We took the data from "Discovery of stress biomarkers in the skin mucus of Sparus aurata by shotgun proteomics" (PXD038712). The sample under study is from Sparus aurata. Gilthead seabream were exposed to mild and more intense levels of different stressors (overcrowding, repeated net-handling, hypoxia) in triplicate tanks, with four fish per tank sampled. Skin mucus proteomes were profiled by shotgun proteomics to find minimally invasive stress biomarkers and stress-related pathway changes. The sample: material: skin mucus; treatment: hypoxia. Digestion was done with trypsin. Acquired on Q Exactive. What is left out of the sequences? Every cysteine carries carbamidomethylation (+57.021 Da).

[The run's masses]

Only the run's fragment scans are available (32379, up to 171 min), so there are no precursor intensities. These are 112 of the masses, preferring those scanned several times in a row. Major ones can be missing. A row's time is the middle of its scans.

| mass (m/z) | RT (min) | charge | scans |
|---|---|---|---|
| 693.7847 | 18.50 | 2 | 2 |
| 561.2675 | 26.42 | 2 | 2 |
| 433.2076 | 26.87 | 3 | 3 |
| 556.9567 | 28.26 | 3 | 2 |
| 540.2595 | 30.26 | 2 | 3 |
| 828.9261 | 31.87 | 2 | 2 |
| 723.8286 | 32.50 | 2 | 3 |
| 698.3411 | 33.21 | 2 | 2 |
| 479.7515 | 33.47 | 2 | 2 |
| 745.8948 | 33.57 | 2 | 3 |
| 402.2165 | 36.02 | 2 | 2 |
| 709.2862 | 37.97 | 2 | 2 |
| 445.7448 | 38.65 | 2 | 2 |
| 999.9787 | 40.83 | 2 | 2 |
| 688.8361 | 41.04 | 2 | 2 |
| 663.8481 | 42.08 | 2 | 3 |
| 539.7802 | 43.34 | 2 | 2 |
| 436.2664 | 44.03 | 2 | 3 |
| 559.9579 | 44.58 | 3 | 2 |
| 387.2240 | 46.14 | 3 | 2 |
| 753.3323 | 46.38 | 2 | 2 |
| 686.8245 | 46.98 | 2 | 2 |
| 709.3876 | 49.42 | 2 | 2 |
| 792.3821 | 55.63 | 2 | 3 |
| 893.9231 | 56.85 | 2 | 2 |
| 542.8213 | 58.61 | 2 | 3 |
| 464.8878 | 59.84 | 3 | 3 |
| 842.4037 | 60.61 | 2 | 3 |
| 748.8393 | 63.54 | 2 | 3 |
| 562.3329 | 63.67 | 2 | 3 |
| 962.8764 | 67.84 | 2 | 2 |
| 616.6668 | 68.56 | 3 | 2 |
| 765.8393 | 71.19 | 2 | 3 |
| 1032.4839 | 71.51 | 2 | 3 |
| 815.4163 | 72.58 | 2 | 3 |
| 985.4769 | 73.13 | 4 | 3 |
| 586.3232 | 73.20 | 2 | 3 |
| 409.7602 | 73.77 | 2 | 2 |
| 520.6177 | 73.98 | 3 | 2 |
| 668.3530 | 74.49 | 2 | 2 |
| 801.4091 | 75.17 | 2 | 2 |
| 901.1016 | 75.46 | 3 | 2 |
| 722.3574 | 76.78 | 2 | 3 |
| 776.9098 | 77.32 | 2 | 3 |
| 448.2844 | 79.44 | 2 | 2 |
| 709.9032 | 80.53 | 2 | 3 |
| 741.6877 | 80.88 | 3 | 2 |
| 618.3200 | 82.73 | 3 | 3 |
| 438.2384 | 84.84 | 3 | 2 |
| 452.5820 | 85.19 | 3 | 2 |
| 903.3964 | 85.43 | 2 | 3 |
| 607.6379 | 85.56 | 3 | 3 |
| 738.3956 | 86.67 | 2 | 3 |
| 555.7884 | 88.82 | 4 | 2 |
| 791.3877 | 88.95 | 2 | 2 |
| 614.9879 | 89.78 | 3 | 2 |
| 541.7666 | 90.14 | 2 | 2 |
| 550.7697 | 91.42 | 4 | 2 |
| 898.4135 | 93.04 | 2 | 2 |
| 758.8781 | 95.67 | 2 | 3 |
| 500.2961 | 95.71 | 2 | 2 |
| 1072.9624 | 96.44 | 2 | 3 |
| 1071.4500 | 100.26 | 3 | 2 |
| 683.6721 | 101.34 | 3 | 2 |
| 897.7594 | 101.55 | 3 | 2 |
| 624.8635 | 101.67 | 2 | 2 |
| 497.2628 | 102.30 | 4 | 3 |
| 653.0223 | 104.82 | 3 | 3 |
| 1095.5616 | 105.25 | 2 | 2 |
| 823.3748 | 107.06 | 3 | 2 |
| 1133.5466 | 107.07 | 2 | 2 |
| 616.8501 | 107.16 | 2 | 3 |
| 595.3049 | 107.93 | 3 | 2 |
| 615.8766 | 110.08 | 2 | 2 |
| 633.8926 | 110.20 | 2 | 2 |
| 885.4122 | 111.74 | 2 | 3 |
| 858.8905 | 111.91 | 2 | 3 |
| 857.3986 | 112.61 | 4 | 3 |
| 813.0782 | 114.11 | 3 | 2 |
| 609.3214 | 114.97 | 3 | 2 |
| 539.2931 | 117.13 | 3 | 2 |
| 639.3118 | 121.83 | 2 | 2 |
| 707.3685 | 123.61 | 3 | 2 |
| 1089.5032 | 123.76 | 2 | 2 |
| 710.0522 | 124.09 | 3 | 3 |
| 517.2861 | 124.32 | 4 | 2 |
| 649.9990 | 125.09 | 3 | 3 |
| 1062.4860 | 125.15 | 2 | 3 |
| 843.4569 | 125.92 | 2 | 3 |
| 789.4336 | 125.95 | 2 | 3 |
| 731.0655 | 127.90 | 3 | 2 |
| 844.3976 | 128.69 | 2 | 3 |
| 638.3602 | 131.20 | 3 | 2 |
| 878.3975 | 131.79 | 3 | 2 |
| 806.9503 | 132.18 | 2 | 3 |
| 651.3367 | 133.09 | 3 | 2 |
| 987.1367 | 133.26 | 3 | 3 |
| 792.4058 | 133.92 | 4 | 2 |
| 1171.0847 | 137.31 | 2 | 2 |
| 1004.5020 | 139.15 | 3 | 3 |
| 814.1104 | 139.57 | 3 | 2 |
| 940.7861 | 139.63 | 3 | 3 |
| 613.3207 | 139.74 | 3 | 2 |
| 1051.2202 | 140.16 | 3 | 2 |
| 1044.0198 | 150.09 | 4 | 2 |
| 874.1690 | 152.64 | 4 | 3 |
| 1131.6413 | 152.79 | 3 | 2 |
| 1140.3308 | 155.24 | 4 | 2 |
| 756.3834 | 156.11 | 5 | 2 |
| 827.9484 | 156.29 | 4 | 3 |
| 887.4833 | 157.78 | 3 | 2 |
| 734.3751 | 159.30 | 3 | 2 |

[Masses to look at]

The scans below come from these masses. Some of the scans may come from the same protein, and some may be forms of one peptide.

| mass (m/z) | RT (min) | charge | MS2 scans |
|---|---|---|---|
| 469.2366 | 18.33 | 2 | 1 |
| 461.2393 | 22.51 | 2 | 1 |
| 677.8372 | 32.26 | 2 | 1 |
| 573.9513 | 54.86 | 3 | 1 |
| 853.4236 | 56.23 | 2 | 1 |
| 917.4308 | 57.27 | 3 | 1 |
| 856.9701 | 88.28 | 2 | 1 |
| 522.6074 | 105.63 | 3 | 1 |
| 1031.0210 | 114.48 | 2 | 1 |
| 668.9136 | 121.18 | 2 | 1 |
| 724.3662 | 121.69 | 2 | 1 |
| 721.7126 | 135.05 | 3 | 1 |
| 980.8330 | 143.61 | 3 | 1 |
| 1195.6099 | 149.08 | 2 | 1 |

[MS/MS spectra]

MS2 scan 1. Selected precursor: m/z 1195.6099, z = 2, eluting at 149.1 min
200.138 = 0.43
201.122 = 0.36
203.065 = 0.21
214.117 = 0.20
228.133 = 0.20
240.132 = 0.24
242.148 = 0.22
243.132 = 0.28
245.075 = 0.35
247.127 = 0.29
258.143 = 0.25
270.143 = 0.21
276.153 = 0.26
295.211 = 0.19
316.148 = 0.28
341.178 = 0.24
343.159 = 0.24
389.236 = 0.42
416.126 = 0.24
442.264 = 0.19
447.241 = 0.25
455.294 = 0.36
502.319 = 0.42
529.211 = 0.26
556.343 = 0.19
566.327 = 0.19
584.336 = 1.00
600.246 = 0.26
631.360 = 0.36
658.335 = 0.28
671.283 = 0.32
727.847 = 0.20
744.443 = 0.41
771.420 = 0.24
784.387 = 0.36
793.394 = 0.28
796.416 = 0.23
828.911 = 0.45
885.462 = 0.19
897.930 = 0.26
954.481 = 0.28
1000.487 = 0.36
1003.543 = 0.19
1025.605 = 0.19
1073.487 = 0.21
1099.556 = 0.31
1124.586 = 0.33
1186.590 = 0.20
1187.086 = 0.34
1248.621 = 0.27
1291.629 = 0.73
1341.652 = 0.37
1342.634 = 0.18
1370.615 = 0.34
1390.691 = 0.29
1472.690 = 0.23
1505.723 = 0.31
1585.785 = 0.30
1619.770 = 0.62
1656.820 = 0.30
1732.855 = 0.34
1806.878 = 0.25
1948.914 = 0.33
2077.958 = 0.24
Fragment assignments:
y2 +EK: 276.15
y3 +L: 389.24
y4 +L: 502.32
y5 +E: 631.36
y6 +L: 744.44
y8 +CV: 1003.54
y10 +CQ: 1291.63
y11 +V: 1390.69
y12 +D: 1505.72
y13 +N: 1619.77
y14 +L: 1732.86
y16 +SE: 1948.91
y17 +E: 2077.96
b2 +AK: 200.14
b4 +IE: 442.26
b6 +SE: 658.34
b7 +L: 771.42
b8 +N: 885.46
b9 +D: 1000.49
b10 +V: 1099.56
y2-H2O: 258.14
b3-H2O: 295.21
b12-NH3: 1370.62
precursor-H2O++: 1186.59
precursor-NH3++: 1187.09
LN internal: 228.13
IE internal: 243.13
LND internal: 343.16
Peptide: AKIESELNDVCQCVLELLEK, 90%
Protein: 14-3-3 domain-containing protein (ywhaz, A0A671TNW1)

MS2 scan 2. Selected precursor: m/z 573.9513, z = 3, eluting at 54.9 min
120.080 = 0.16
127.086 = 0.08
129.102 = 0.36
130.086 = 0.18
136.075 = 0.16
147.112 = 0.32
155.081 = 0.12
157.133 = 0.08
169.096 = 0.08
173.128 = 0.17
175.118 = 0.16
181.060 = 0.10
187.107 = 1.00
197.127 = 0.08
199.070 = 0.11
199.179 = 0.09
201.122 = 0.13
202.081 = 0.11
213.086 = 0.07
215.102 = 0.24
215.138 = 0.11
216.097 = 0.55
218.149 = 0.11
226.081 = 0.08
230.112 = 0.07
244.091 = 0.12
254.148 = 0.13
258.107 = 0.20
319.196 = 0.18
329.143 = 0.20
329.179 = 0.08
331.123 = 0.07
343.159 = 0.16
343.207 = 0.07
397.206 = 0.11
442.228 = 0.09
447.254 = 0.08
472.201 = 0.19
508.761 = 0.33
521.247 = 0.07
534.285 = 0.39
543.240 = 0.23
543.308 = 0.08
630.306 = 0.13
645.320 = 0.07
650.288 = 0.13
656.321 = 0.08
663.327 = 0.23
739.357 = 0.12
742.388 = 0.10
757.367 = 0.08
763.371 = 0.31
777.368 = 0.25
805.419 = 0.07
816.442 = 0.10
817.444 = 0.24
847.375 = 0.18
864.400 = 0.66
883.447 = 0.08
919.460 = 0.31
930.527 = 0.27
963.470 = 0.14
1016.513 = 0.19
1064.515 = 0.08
Fragment assignments:
y1 +K: 147.11
y2 +A: 218.15
y3 +T: 319.20
y4 +Q: 447.25
y5 +S: 534.29
y6 +E: 663.33
y7 +N: 777.37
y8 +S: 864.40
y9 +V: 963.47
y10 +T: 1064.52
b2 +DV: 215.10
b3 +Q: 343.16
b4 +E: 472.20
b5 +A: 543.24
b6 +L: 656.32
b7 +T: 757.37
y1-H2O: 129.10
y1-NH3: 130.09
y2-NH3: 201.12
y6-H2O: 645.32
y8-NH3: 847.38
b7-H2O: 739.36
a2: 187.11
LT-H2O internal: 197.13
SN internal: 202.08
LT internal: 215.14
SQ internal: 216.10
NE-H2O internal: 226.08
QT internal: 230.11
NE internal: 244.09
QE internal: 258.11
QEA internal: 329.14
SNE internal: 331.12
QEAL internal: 442.23
Peptide: DVQEALTVSNESQTAK, 99%
Protein: F-actin-capping protein subunit alpha (capza1a, A0A671TI53)

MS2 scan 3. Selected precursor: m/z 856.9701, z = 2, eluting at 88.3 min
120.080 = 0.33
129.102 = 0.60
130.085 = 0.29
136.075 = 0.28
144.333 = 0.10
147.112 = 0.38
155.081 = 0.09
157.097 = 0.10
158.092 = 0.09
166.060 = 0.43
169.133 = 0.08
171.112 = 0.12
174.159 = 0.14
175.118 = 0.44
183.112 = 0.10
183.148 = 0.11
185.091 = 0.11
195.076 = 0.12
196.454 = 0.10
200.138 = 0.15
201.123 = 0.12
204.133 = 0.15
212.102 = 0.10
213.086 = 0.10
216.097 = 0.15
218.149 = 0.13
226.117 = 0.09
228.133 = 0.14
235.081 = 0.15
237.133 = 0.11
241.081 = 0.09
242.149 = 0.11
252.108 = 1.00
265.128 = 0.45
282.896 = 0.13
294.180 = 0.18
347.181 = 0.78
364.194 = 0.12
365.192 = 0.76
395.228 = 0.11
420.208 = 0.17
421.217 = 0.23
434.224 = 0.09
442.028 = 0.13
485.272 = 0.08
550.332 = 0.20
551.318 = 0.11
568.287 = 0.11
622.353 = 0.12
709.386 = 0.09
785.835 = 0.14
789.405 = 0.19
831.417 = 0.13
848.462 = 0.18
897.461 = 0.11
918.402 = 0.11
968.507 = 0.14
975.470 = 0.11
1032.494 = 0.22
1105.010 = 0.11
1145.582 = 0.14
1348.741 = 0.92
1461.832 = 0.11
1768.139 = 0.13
Fragment assignments:
y1 +K: 147.11
y2 +F: 294.18
y3 +T: 395.23
y5 +GV: 551.32
y6 +A: 622.35
y7 +S: 709.39
y9 +TS: 897.46
y10 +A: 968.51
y14: 1348.74
y15 +I: 1461.83
b2 +HN: 252.11
b3 +I: 365.19
y1-H2O: 129.10
y1-NH3: 130.09
b2-NH3: 235.08
b3-H2O: 347.18
b12-NH3: 1145.58
precursor-NH3++: 848.46
GV internal: 157.10
AV internal: 171.11
VT-H2O internal: 183.11
NI-CO internal: 200.14
VT internal: 201.12
SAG internal: 216.10
NI internal: 228.13
AVA internal: 242.15
Imm-F: 120.08
Peptide: HNIPIAVATSSAGVTFK, 99%
Protein: Pseudouridine-5'-phosphatase (PUDP, A0A671YEZ5)

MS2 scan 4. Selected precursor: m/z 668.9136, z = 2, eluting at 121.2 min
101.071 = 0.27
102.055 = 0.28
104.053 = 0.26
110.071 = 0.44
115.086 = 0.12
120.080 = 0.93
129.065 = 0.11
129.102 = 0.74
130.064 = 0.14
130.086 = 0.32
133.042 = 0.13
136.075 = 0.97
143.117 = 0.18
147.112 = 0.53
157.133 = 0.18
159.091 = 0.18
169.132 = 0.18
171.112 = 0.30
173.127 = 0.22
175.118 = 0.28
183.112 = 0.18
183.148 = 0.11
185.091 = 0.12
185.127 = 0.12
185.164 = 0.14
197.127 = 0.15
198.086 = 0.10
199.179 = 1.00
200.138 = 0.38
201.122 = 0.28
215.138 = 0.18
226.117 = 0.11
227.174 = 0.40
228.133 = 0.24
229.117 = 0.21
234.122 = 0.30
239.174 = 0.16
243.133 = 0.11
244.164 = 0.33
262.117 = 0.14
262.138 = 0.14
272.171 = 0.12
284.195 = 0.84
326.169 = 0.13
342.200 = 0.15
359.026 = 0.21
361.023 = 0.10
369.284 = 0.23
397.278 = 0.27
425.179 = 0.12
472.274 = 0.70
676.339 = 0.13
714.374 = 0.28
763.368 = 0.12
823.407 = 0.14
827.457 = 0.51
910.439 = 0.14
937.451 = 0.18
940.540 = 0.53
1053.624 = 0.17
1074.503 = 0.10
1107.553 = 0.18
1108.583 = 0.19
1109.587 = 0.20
Fragment assignments:
y1 +K: 147.11
y2 +D: 262.14
y4 +PL: 472.27
y6 +NQ: 714.37
y7 +L: 827.46
y8 +I: 940.54
y9 +I: 1053.62
b2 +IG: 171.11
b3 +L: 284.20
b4 +I: 397.28
y1-H2O: 129.10
y1-NH3: 130.09
a2: 143.12
a4: 369.28
PLD internal: 326.17
Imm-Q: 101.07
Peptide: IGLIILNQPLDK, 99%
Protein: Thiamine pyrophosphokinase (tpk1, A0A671VZ59)

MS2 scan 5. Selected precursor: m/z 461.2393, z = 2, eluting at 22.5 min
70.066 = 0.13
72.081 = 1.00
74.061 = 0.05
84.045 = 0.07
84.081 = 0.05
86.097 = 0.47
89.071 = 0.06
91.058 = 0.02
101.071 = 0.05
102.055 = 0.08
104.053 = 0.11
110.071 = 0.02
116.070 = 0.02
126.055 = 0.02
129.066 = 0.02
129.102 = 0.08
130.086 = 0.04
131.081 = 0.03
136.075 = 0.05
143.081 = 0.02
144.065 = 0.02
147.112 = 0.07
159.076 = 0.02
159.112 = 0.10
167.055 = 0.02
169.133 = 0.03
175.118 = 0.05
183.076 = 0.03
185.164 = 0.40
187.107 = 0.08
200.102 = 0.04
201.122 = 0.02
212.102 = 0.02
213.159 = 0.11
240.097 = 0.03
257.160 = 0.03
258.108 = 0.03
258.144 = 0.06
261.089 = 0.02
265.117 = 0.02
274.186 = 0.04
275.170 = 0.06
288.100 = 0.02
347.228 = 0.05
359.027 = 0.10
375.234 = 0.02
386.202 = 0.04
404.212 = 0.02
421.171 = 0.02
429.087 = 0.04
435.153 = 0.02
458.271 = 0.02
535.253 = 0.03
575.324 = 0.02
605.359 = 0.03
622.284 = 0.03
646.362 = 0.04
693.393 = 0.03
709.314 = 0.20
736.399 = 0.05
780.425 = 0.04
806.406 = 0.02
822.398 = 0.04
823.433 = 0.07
Fragment assignments:
y1 +K: 147.11
y2 +Q: 275.17
y3 +E: 404.21
y4 +M: 535.25
y5 +S: 622.28
y6 +S: 709.31
y7 +L: 822.40
b2 +VL: 213.16
y1-H2O: 129.10
y1-NH3: 130.09
y2-H2O: 257.16
y2-NH3: 258.14
y3-H2O: 386.20
a2: 185.16
LS internal: 201.12
EQ-H2O internal: 240.10
EQ internal: 258.11
ME internal: 261.09
SSME internal: 435.15
Imm-V: 72.08
Imm-E-H2O: 84.05
Imm-K-NH3: 84.08
Imm-L/I: 86.10
Imm-Q: 101.07
Imm-E: 102.06
Imm-M: 104.05
Peptide: VLSSMEQK, 99%
Protein: 14-3-3 domain-containing protein (ywhaz, A0A671TNW1)

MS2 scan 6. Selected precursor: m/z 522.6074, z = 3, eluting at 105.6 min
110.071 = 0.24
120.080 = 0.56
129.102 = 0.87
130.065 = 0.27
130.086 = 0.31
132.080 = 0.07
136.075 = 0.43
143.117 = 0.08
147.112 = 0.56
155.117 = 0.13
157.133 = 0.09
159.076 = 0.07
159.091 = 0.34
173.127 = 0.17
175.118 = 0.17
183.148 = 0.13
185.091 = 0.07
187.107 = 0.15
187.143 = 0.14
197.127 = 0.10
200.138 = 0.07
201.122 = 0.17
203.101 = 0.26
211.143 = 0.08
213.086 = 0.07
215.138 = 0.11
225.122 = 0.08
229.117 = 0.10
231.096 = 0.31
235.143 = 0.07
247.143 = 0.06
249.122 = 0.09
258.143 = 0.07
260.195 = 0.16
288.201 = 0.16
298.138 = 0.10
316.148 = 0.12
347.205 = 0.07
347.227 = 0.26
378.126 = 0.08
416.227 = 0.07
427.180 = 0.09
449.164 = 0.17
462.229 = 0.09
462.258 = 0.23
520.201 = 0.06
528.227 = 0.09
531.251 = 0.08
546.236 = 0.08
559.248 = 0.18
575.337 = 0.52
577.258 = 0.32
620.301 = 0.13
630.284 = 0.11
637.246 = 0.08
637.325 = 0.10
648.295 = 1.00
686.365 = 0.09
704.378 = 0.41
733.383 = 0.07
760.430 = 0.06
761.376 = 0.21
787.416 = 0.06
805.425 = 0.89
Fragment assignments:
y1 +K: 147.11
y2 +I: 260.20
y3 +S: 347.23
y5 +LD: 575.34
y6 +E: 704.38
y7 +T: 805.43
b2 +KA: 200.14
b3 +F: 347.21
b4 +D: 462.23
b5 +D: 577.26
b6 +A: 648.30
b7 +I: 761.38
y1-H2O: 129.10
y1-NH3: 130.09
y6-H2O: 686.37
y7-H2O: 787.42
b5-H2O: 559.25
b6-H2O: 630.28
a6: 620.30
a7: 733.38
SI-CO internal: 173.13
IT-CO internal: 187.14
IT-H2O internal: 197.13
SI internal: 201.12
TE-CO internal: 203.10
TE-H2O internal: 213.09
IT internal: 215.14
LD internal: 229.12
TE internal: 231.10
LDS-H2O internal: 298.14
LDS internal: 316.15
FDD internal: 378.13
AFDD internal: 449.16
Imm-F: 120.08
Peptide: KAFDDAITELDSIK, 99%
Protein: 14-3-3 domain-containing protein (ywhaz, A0A671TNW1)

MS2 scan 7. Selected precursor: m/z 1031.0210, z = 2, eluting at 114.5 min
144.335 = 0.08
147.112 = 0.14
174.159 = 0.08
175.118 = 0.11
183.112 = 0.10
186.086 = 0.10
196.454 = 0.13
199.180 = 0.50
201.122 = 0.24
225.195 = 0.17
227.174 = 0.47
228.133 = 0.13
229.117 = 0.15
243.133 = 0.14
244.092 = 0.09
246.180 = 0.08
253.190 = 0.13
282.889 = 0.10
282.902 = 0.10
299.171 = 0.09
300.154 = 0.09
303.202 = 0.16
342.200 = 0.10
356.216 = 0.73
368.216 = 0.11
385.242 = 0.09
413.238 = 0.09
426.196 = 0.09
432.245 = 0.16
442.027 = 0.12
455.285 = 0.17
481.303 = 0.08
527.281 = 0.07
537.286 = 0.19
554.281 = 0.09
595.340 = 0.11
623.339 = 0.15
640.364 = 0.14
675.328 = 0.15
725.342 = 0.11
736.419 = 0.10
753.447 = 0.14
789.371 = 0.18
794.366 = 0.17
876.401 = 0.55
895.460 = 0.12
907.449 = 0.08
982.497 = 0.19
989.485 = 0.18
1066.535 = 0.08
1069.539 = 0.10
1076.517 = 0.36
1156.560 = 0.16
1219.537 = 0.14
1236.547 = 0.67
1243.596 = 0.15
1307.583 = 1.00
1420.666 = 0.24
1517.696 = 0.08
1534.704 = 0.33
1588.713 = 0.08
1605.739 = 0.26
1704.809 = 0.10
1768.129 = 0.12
Fragment assignments: none
Peptide: no reliable match

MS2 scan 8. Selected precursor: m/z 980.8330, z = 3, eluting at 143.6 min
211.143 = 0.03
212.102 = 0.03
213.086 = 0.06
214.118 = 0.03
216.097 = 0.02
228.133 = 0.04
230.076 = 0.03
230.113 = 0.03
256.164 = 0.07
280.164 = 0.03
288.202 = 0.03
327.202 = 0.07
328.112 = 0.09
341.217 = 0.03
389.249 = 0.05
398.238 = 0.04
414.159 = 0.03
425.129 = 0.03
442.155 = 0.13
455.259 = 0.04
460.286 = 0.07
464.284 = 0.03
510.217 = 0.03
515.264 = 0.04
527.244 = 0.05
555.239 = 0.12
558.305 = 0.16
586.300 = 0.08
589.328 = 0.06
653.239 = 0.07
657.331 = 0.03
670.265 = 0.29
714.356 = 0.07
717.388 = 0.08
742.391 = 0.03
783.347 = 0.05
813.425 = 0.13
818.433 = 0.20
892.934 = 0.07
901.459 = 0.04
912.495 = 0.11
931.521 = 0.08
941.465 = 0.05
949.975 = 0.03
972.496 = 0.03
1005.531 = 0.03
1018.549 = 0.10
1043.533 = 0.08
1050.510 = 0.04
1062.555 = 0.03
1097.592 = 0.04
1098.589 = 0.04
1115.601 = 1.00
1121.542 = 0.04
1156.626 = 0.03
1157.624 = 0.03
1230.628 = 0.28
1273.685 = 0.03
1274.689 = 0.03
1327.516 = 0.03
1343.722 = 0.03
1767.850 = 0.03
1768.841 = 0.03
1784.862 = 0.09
Fragment assignments:
y2 +LR: 288.20
y3 +T: 389.25
y4 +A: 460.29
y5 +E: 589.33
y6 +Q: 717.39
y7 +T: 818.43
y8 +L: 931.52
y9 +S: 1018.55
y10 +P: 1115.60
y10++: 558.31
y11 +D: 1230.63
y12 +L: 1343.72
y16: 1784.86
y16++: 892.93
b3 +AAL: 256.16
b4 +A: 327.20
b5 +A: 398.24
b6 +G: 455.26
b7 +M: 586.30
b8 +Q: 714.36
b9 +V: 813.43
b10 +V: 912.50
b11 +M: 1043.53
b12 +I: 1156.63
y10-H2O: 1097.59
IP internal: 211.14
TQ-H2O internal: 212.10
PD internal: 213.09
QV internal: 228.13
DN internal: 230.08
TQ internal: 230.11
PDD internal: 328.11
PDDN internal: 442.16
PDDNL internal: 555.24
PDDNLD internal: 670.27
y10-H2O isotope: 1098.59
b12 isotope: 1157.62
Peptide: AALAAGMQVVMIPDDNLDPSLTQEATLR, 99%
Protein: Pseudouridine-5'-phosphatase (PUDP, A0A671YEZ5)

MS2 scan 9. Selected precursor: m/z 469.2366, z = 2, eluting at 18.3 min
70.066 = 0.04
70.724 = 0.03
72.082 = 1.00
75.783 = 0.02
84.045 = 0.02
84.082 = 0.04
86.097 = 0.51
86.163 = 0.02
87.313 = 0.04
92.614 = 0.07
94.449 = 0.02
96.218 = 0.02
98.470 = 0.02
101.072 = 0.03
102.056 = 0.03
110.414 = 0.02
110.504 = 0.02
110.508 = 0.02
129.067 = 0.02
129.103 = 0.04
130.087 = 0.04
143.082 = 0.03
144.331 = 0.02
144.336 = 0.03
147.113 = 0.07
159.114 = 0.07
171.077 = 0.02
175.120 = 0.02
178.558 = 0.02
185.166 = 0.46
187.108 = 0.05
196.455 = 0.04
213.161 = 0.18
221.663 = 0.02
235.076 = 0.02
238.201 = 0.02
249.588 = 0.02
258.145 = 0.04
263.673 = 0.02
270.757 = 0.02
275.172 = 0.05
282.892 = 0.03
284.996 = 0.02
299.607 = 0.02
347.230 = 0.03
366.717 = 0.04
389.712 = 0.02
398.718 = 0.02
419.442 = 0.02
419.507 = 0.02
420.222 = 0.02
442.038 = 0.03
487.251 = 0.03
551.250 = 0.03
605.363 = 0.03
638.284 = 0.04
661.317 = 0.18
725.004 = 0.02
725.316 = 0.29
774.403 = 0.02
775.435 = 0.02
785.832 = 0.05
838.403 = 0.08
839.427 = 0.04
Against scan 5, the neutral mass is about 15.99 Da heavier. Shared peaks include scan 5's b2, y1 and y2. Moved by the same mass: scan 5's y4 to 551.25, y5 to 638.28, y6 to 725.32, y7 to 838.40.
Fragment assignments:
y1 +K: 147.11
y2 +Q: 275.17
y4 +M[Oxidation]E: 551.25
y5 +S: 638.28
y6 +S: 725.32
y7 +L: 838.40
b2 +VL: 213.16
y1-H2O: 129.10
y1-NH3: 130.09
y2-NH3: 258.15
y4-CH4SO: 487.25
y6-CH4SO: 661.32
y7-CH4SO: 774.40
a2: 185.17
SM[Oxidation] internal: 235.08
Imm-V: 72.08
Imm-E-H2O: 84.05
Imm-K-NH3: 84.08
Imm-L/I: 86.10
Imm-Q: 101.07
Imm-E: 102.06
Peptide: VLSSM[Oxidation]EQK, 99%
Protein: 14-3-3 domain-containing protein (ywhaz, A0A671TNW1)

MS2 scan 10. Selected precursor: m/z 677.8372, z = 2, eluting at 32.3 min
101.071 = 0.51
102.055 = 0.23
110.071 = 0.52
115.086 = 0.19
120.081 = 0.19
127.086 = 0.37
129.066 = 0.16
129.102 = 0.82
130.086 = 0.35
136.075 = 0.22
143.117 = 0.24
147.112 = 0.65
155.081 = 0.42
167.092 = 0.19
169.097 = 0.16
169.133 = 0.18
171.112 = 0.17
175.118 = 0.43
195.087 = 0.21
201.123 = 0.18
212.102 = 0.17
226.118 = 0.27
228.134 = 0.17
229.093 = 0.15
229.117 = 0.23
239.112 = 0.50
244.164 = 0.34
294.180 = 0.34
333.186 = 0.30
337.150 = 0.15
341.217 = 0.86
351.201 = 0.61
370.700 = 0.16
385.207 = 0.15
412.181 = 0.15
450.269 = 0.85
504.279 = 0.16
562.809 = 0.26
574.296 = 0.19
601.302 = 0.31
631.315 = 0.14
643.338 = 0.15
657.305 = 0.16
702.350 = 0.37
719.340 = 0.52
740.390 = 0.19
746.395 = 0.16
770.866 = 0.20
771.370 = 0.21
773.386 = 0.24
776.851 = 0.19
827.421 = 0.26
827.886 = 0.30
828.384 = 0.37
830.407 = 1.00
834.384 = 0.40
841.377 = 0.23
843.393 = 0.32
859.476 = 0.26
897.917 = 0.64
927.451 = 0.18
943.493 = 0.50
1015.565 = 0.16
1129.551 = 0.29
Fragment assignments:
y1 +R: 175.12
y6: 601.30
y7 +T: 702.35
y8 +A: 773.39
y9 +G: 830.41
y10 +L: 943.49
y12 +GE: 1129.55
b2 +GP: 155.08
b3 +A: 226.12
b5 +GE: 412.18
a2: 127.09
Imm-E: 102.06
Peptide: GPAGELGATGPTGNR, 99%
Protein: Collagen, type I, alpha 2 (COL1A2, A0A671TPX8)

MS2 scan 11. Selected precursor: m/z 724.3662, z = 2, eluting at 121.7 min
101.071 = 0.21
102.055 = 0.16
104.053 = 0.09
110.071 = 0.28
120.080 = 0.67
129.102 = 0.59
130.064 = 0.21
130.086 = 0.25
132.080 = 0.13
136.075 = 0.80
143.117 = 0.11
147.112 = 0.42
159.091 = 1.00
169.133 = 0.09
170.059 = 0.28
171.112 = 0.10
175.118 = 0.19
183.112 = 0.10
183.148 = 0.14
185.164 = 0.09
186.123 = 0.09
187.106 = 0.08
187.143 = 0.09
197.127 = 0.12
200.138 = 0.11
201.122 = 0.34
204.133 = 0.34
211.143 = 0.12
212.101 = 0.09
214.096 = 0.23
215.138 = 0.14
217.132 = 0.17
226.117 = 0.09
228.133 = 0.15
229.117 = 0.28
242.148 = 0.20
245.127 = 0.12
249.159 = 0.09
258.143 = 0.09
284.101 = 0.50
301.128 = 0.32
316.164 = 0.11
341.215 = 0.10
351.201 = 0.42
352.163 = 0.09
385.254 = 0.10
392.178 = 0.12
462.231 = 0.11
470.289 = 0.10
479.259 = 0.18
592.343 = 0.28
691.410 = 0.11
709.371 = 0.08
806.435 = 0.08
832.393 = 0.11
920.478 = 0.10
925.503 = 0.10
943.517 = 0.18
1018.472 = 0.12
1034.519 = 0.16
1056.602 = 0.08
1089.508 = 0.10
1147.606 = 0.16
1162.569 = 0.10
Fragment assignments:
y1 +K: 147.11
y2 +G: 204.13
y3 +F: 351.20
y4 +Q: 479.26
y5 +L: 592.34
y6 +V: 691.41
y7 +D: 806.44
y8 +N: 920.48
y9 +N: 1034.52
y10 +L: 1147.61
b2 +WN: 301.13
y1-H2O: 129.10
y1-NH3: 130.09
y2-H2O: 186.12
y2-NH3: 187.11
y4-NH3: 462.23
b2-NH3: 284.10
NL-CO internal: 200.14
NL internal: 228.13
LQ internal: 242.15
VLQ internal: 341.22
Imm-Q: 101.07
Imm-F: 120.08
Imm-W: 159.09
Peptide: WNLNNDVLQFGK, 90%
Protein: Thiamine pyrophosphokinase (tpk1, A0A671VZ59)

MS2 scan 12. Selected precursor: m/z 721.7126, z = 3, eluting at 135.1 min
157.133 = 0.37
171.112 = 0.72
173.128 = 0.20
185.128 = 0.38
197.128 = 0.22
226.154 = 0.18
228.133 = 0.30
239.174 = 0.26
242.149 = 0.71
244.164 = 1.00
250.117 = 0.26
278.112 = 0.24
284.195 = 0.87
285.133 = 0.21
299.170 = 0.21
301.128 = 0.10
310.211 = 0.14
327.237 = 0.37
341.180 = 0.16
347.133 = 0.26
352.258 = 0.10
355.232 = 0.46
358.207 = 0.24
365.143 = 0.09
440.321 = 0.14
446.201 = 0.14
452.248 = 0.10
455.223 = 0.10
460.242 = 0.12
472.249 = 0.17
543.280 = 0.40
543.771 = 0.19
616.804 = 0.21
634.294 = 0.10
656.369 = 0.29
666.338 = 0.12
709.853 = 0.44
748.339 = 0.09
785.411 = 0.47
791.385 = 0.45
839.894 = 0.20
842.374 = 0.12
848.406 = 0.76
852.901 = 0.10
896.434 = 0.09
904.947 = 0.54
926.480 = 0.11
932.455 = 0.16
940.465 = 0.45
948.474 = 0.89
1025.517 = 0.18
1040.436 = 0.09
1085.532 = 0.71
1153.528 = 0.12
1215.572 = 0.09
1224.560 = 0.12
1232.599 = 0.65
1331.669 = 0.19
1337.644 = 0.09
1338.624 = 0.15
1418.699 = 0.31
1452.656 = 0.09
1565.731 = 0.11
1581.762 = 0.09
Fragment assignments:
y2 +PK: 244.16
y3 +N: 358.21
y4 +N: 472.25
y5 +A: 543.28
y6 +I: 656.37
y7 +E: 785.41
y8 +Y: 948.47
y9 +H: 1085.53
y10 +F: 1232.60
y10++: 616.80
y11 +V: 1331.67
y11++: 666.34
y12 +S: 1418.70
y12++: 709.85
y13 +Y: 1581.76
y13++: 791.39
y14++ +N: 848.41
y15++ +L: 904.95
y16++ +A: 940.47
y18++ +GL: 1025.52
b2 +LG: 171.11
b3 +L: 284.20
b4 +A: 355.23
y2-H2O: 226.15
y3-NH3: 341.18
y4-NH3: 455.22
y10-NH3: 1215.57
y14-NH3++: 839.89
y15-NH3++: 896.43
a4: 327.24
LA-CO internal: 157.13
LA internal: 185.13
LN internal: 228.13
GLA internal: 242.15
NY-CO internal: 250.12
NY internal: 278.11
FH internal: 285.13
ALN internal: 299.17
HY internal: 301.13
NYS-H2O internal: 347.13
NYS internal: 365.14
Peptide: LGLALNYSVFHYEIANNPK, 99%
Protein: 14-3-3 domain-containing protein (ywhaz, A0A671TNW1)

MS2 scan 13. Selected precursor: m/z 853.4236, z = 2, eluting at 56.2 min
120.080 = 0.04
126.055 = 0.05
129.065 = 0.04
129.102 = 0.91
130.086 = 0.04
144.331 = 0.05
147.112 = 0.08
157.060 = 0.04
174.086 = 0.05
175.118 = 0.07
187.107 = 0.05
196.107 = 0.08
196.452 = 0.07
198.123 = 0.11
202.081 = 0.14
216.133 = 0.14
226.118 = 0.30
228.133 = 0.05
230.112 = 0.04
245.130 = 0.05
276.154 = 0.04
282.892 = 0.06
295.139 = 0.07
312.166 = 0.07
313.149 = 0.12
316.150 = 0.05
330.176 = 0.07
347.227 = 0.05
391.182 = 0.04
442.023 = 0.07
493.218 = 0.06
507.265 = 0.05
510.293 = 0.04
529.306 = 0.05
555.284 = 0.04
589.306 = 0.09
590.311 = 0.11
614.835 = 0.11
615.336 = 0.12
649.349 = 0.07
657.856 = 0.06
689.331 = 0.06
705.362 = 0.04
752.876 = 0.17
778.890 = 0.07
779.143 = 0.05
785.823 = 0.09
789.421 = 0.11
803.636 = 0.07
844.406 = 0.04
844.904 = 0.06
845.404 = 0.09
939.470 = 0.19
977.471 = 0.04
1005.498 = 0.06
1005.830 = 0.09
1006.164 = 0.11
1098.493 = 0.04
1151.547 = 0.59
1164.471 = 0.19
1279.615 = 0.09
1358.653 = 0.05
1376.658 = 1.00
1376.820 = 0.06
Fragment assignments:
y1 +R: 175.12
y4 +CAS: 493.22
y6 +LV: 705.36
y8 +SF: 939.47
y10 +PD: 1151.55
y11 +Q: 1279.62
y12 +P: 1376.66
y13++ +K: 752.88
b2 +NS: 202.08
b3 +K: 330.18
b5 +PQ: 555.28
y12-H2O: 1358.65
b3-H2O: 312.17
b3-NH3: 313.15
a2: 174.09
precursor-H2O++: 844.41
precursor-NH3++: 844.90
PQ-CO internal: 198.12
SK internal: 216.13
PQ internal: 226.12
Imm-F: 120.08
precursor-NH3++ isotope: 845.40
Peptide: NSKPQPDSFLVCASR, 99%
Protein: Pseudouridine-5'-phosphatase (PUDP, A0A671YEZ5)

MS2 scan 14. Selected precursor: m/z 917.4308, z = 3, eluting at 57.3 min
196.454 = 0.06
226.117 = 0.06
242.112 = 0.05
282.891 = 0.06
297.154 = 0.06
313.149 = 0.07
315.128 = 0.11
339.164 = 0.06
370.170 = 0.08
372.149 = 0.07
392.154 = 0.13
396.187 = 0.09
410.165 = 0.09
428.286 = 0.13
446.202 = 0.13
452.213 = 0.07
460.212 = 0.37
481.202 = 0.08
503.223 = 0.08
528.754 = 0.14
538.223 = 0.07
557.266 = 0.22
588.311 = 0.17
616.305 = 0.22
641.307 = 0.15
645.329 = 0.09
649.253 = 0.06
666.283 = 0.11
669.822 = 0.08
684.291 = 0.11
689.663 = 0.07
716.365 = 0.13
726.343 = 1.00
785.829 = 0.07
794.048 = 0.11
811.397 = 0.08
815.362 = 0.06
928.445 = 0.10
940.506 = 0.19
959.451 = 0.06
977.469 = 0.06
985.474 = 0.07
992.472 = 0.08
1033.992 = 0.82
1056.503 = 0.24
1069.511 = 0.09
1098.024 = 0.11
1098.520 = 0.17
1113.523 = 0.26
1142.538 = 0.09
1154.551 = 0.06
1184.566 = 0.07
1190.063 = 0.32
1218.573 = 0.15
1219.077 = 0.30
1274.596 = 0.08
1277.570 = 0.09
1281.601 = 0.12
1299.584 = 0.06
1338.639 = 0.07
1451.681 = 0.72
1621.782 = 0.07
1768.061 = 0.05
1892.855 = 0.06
Fragment assignments:
y4: 460.21
y5 +K: 588.31
y6 +G: 645.33
y7 +A: 716.37
y10 +GGE: 959.45
y11 +P: 1056.50
y11++: 528.75
y12 +G: 1113.52
y12++: 557.27
y13 +A: 1184.57
y14 +P: 1281.60
y14++: 641.31
y15 +G: 1338.64
y15++: 669.82
y16 +P[Oxidation]: 1451.68
y16++: 726.34
y18 +GL: 1621.78
y18++: 811.40
y21++ +GFQ: 977.47
y22++ +P[Oxidation]: 1033.99
y23++ +A: 1069.51
y24++ +G: 1098.02
y26++ +PS: 1190.06
y27++ +G: 1218.57
b3 +GEQ: 315.13
b4 +G: 372.15
b8: 684.29
b14: 1299.58
b6-H2O: 538.22
b8-H2O: 666.28
GPA internal: 226.12
GPS internal: 242.11
PSGA internal: 313.15
P[Oxidation]GPA internal: 339.16
QGPS internal: 370.17
P[Oxidation]GPAG internal: 396.19
P[Oxidation]GFQ internal: 446.20
P[Oxidation]GFQG internal: 503.22
P[Oxidation]GFQGL internal: 616.31
y24++ isotope: 1098.52
y27++ isotope: 1219.08
Peptide: GEQGPSGAP[Oxidation]GFQGLP[Oxidation]GPAGPGGEAGKP[Oxidation]GDR, 75%
Protein: Collagen, type I, alpha 2 (COL1A2, A0A671TPX8), if the peptide is right

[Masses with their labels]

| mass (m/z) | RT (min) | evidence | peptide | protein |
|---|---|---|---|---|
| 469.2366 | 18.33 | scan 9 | VLSSM[Oxidation]EQK | ywhaz |
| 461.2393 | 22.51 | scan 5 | VLSSMEQK | ywhaz |
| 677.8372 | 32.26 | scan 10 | GPAGELGATGPTGNR | COL1A2 |
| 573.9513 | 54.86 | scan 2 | DVQEALTVSNESQTAK | capza1a |
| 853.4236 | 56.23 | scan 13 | NSKPQPDSFLVCASR | PUDP |
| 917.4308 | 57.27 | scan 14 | GEQGPSGAP[Oxidation]GFQGLP[Oxidation]GPAGPGGEAGKP[Oxidation]GDR (uncertain) | COL1A2, if the peptide is right |
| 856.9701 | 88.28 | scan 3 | HNIPIAVATSSAGVTFK | PUDP |
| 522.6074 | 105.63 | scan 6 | KAFDDAITELDSIK | ywhaz |
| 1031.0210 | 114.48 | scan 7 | unknown | - |
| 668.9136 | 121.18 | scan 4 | IGLIILNQPLDK | tpk1 |
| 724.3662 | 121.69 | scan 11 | WNLNNDVLQFGK | tpk1 |
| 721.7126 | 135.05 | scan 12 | LGLALNYSVFHYEIANNPK | ywhaz |
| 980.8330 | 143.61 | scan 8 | AALAAGMQVVMIPDDNLDPSLTQEATLR | PUDP |
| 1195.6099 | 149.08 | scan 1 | AKIESELNDVCQCVLELLEK | ywhaz |

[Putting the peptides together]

- Scans 1, 5, 6, 9 and 12: 4 peptides of 14-3-3 domain-containing protein (ywhaz, A0A671TNW1). These scans cover residues 63-70, 85-104, 169-187 and 195-208 of its 247 residues.
- Scans 3, 8 and 13: 3 peptides of Pseudouridine-5'-phosphatase (PUDP, A0A671YEZ5). These scans cover residues 108-124, 150-164 and 186-213 of its 231 residues.
- Scans 4 and 11: 2 peptides of Thiamine pyrophosphokinase (tpk1, A0A671VZ59). These scans cover residues 19-30 and 203-214 of its 253 residues.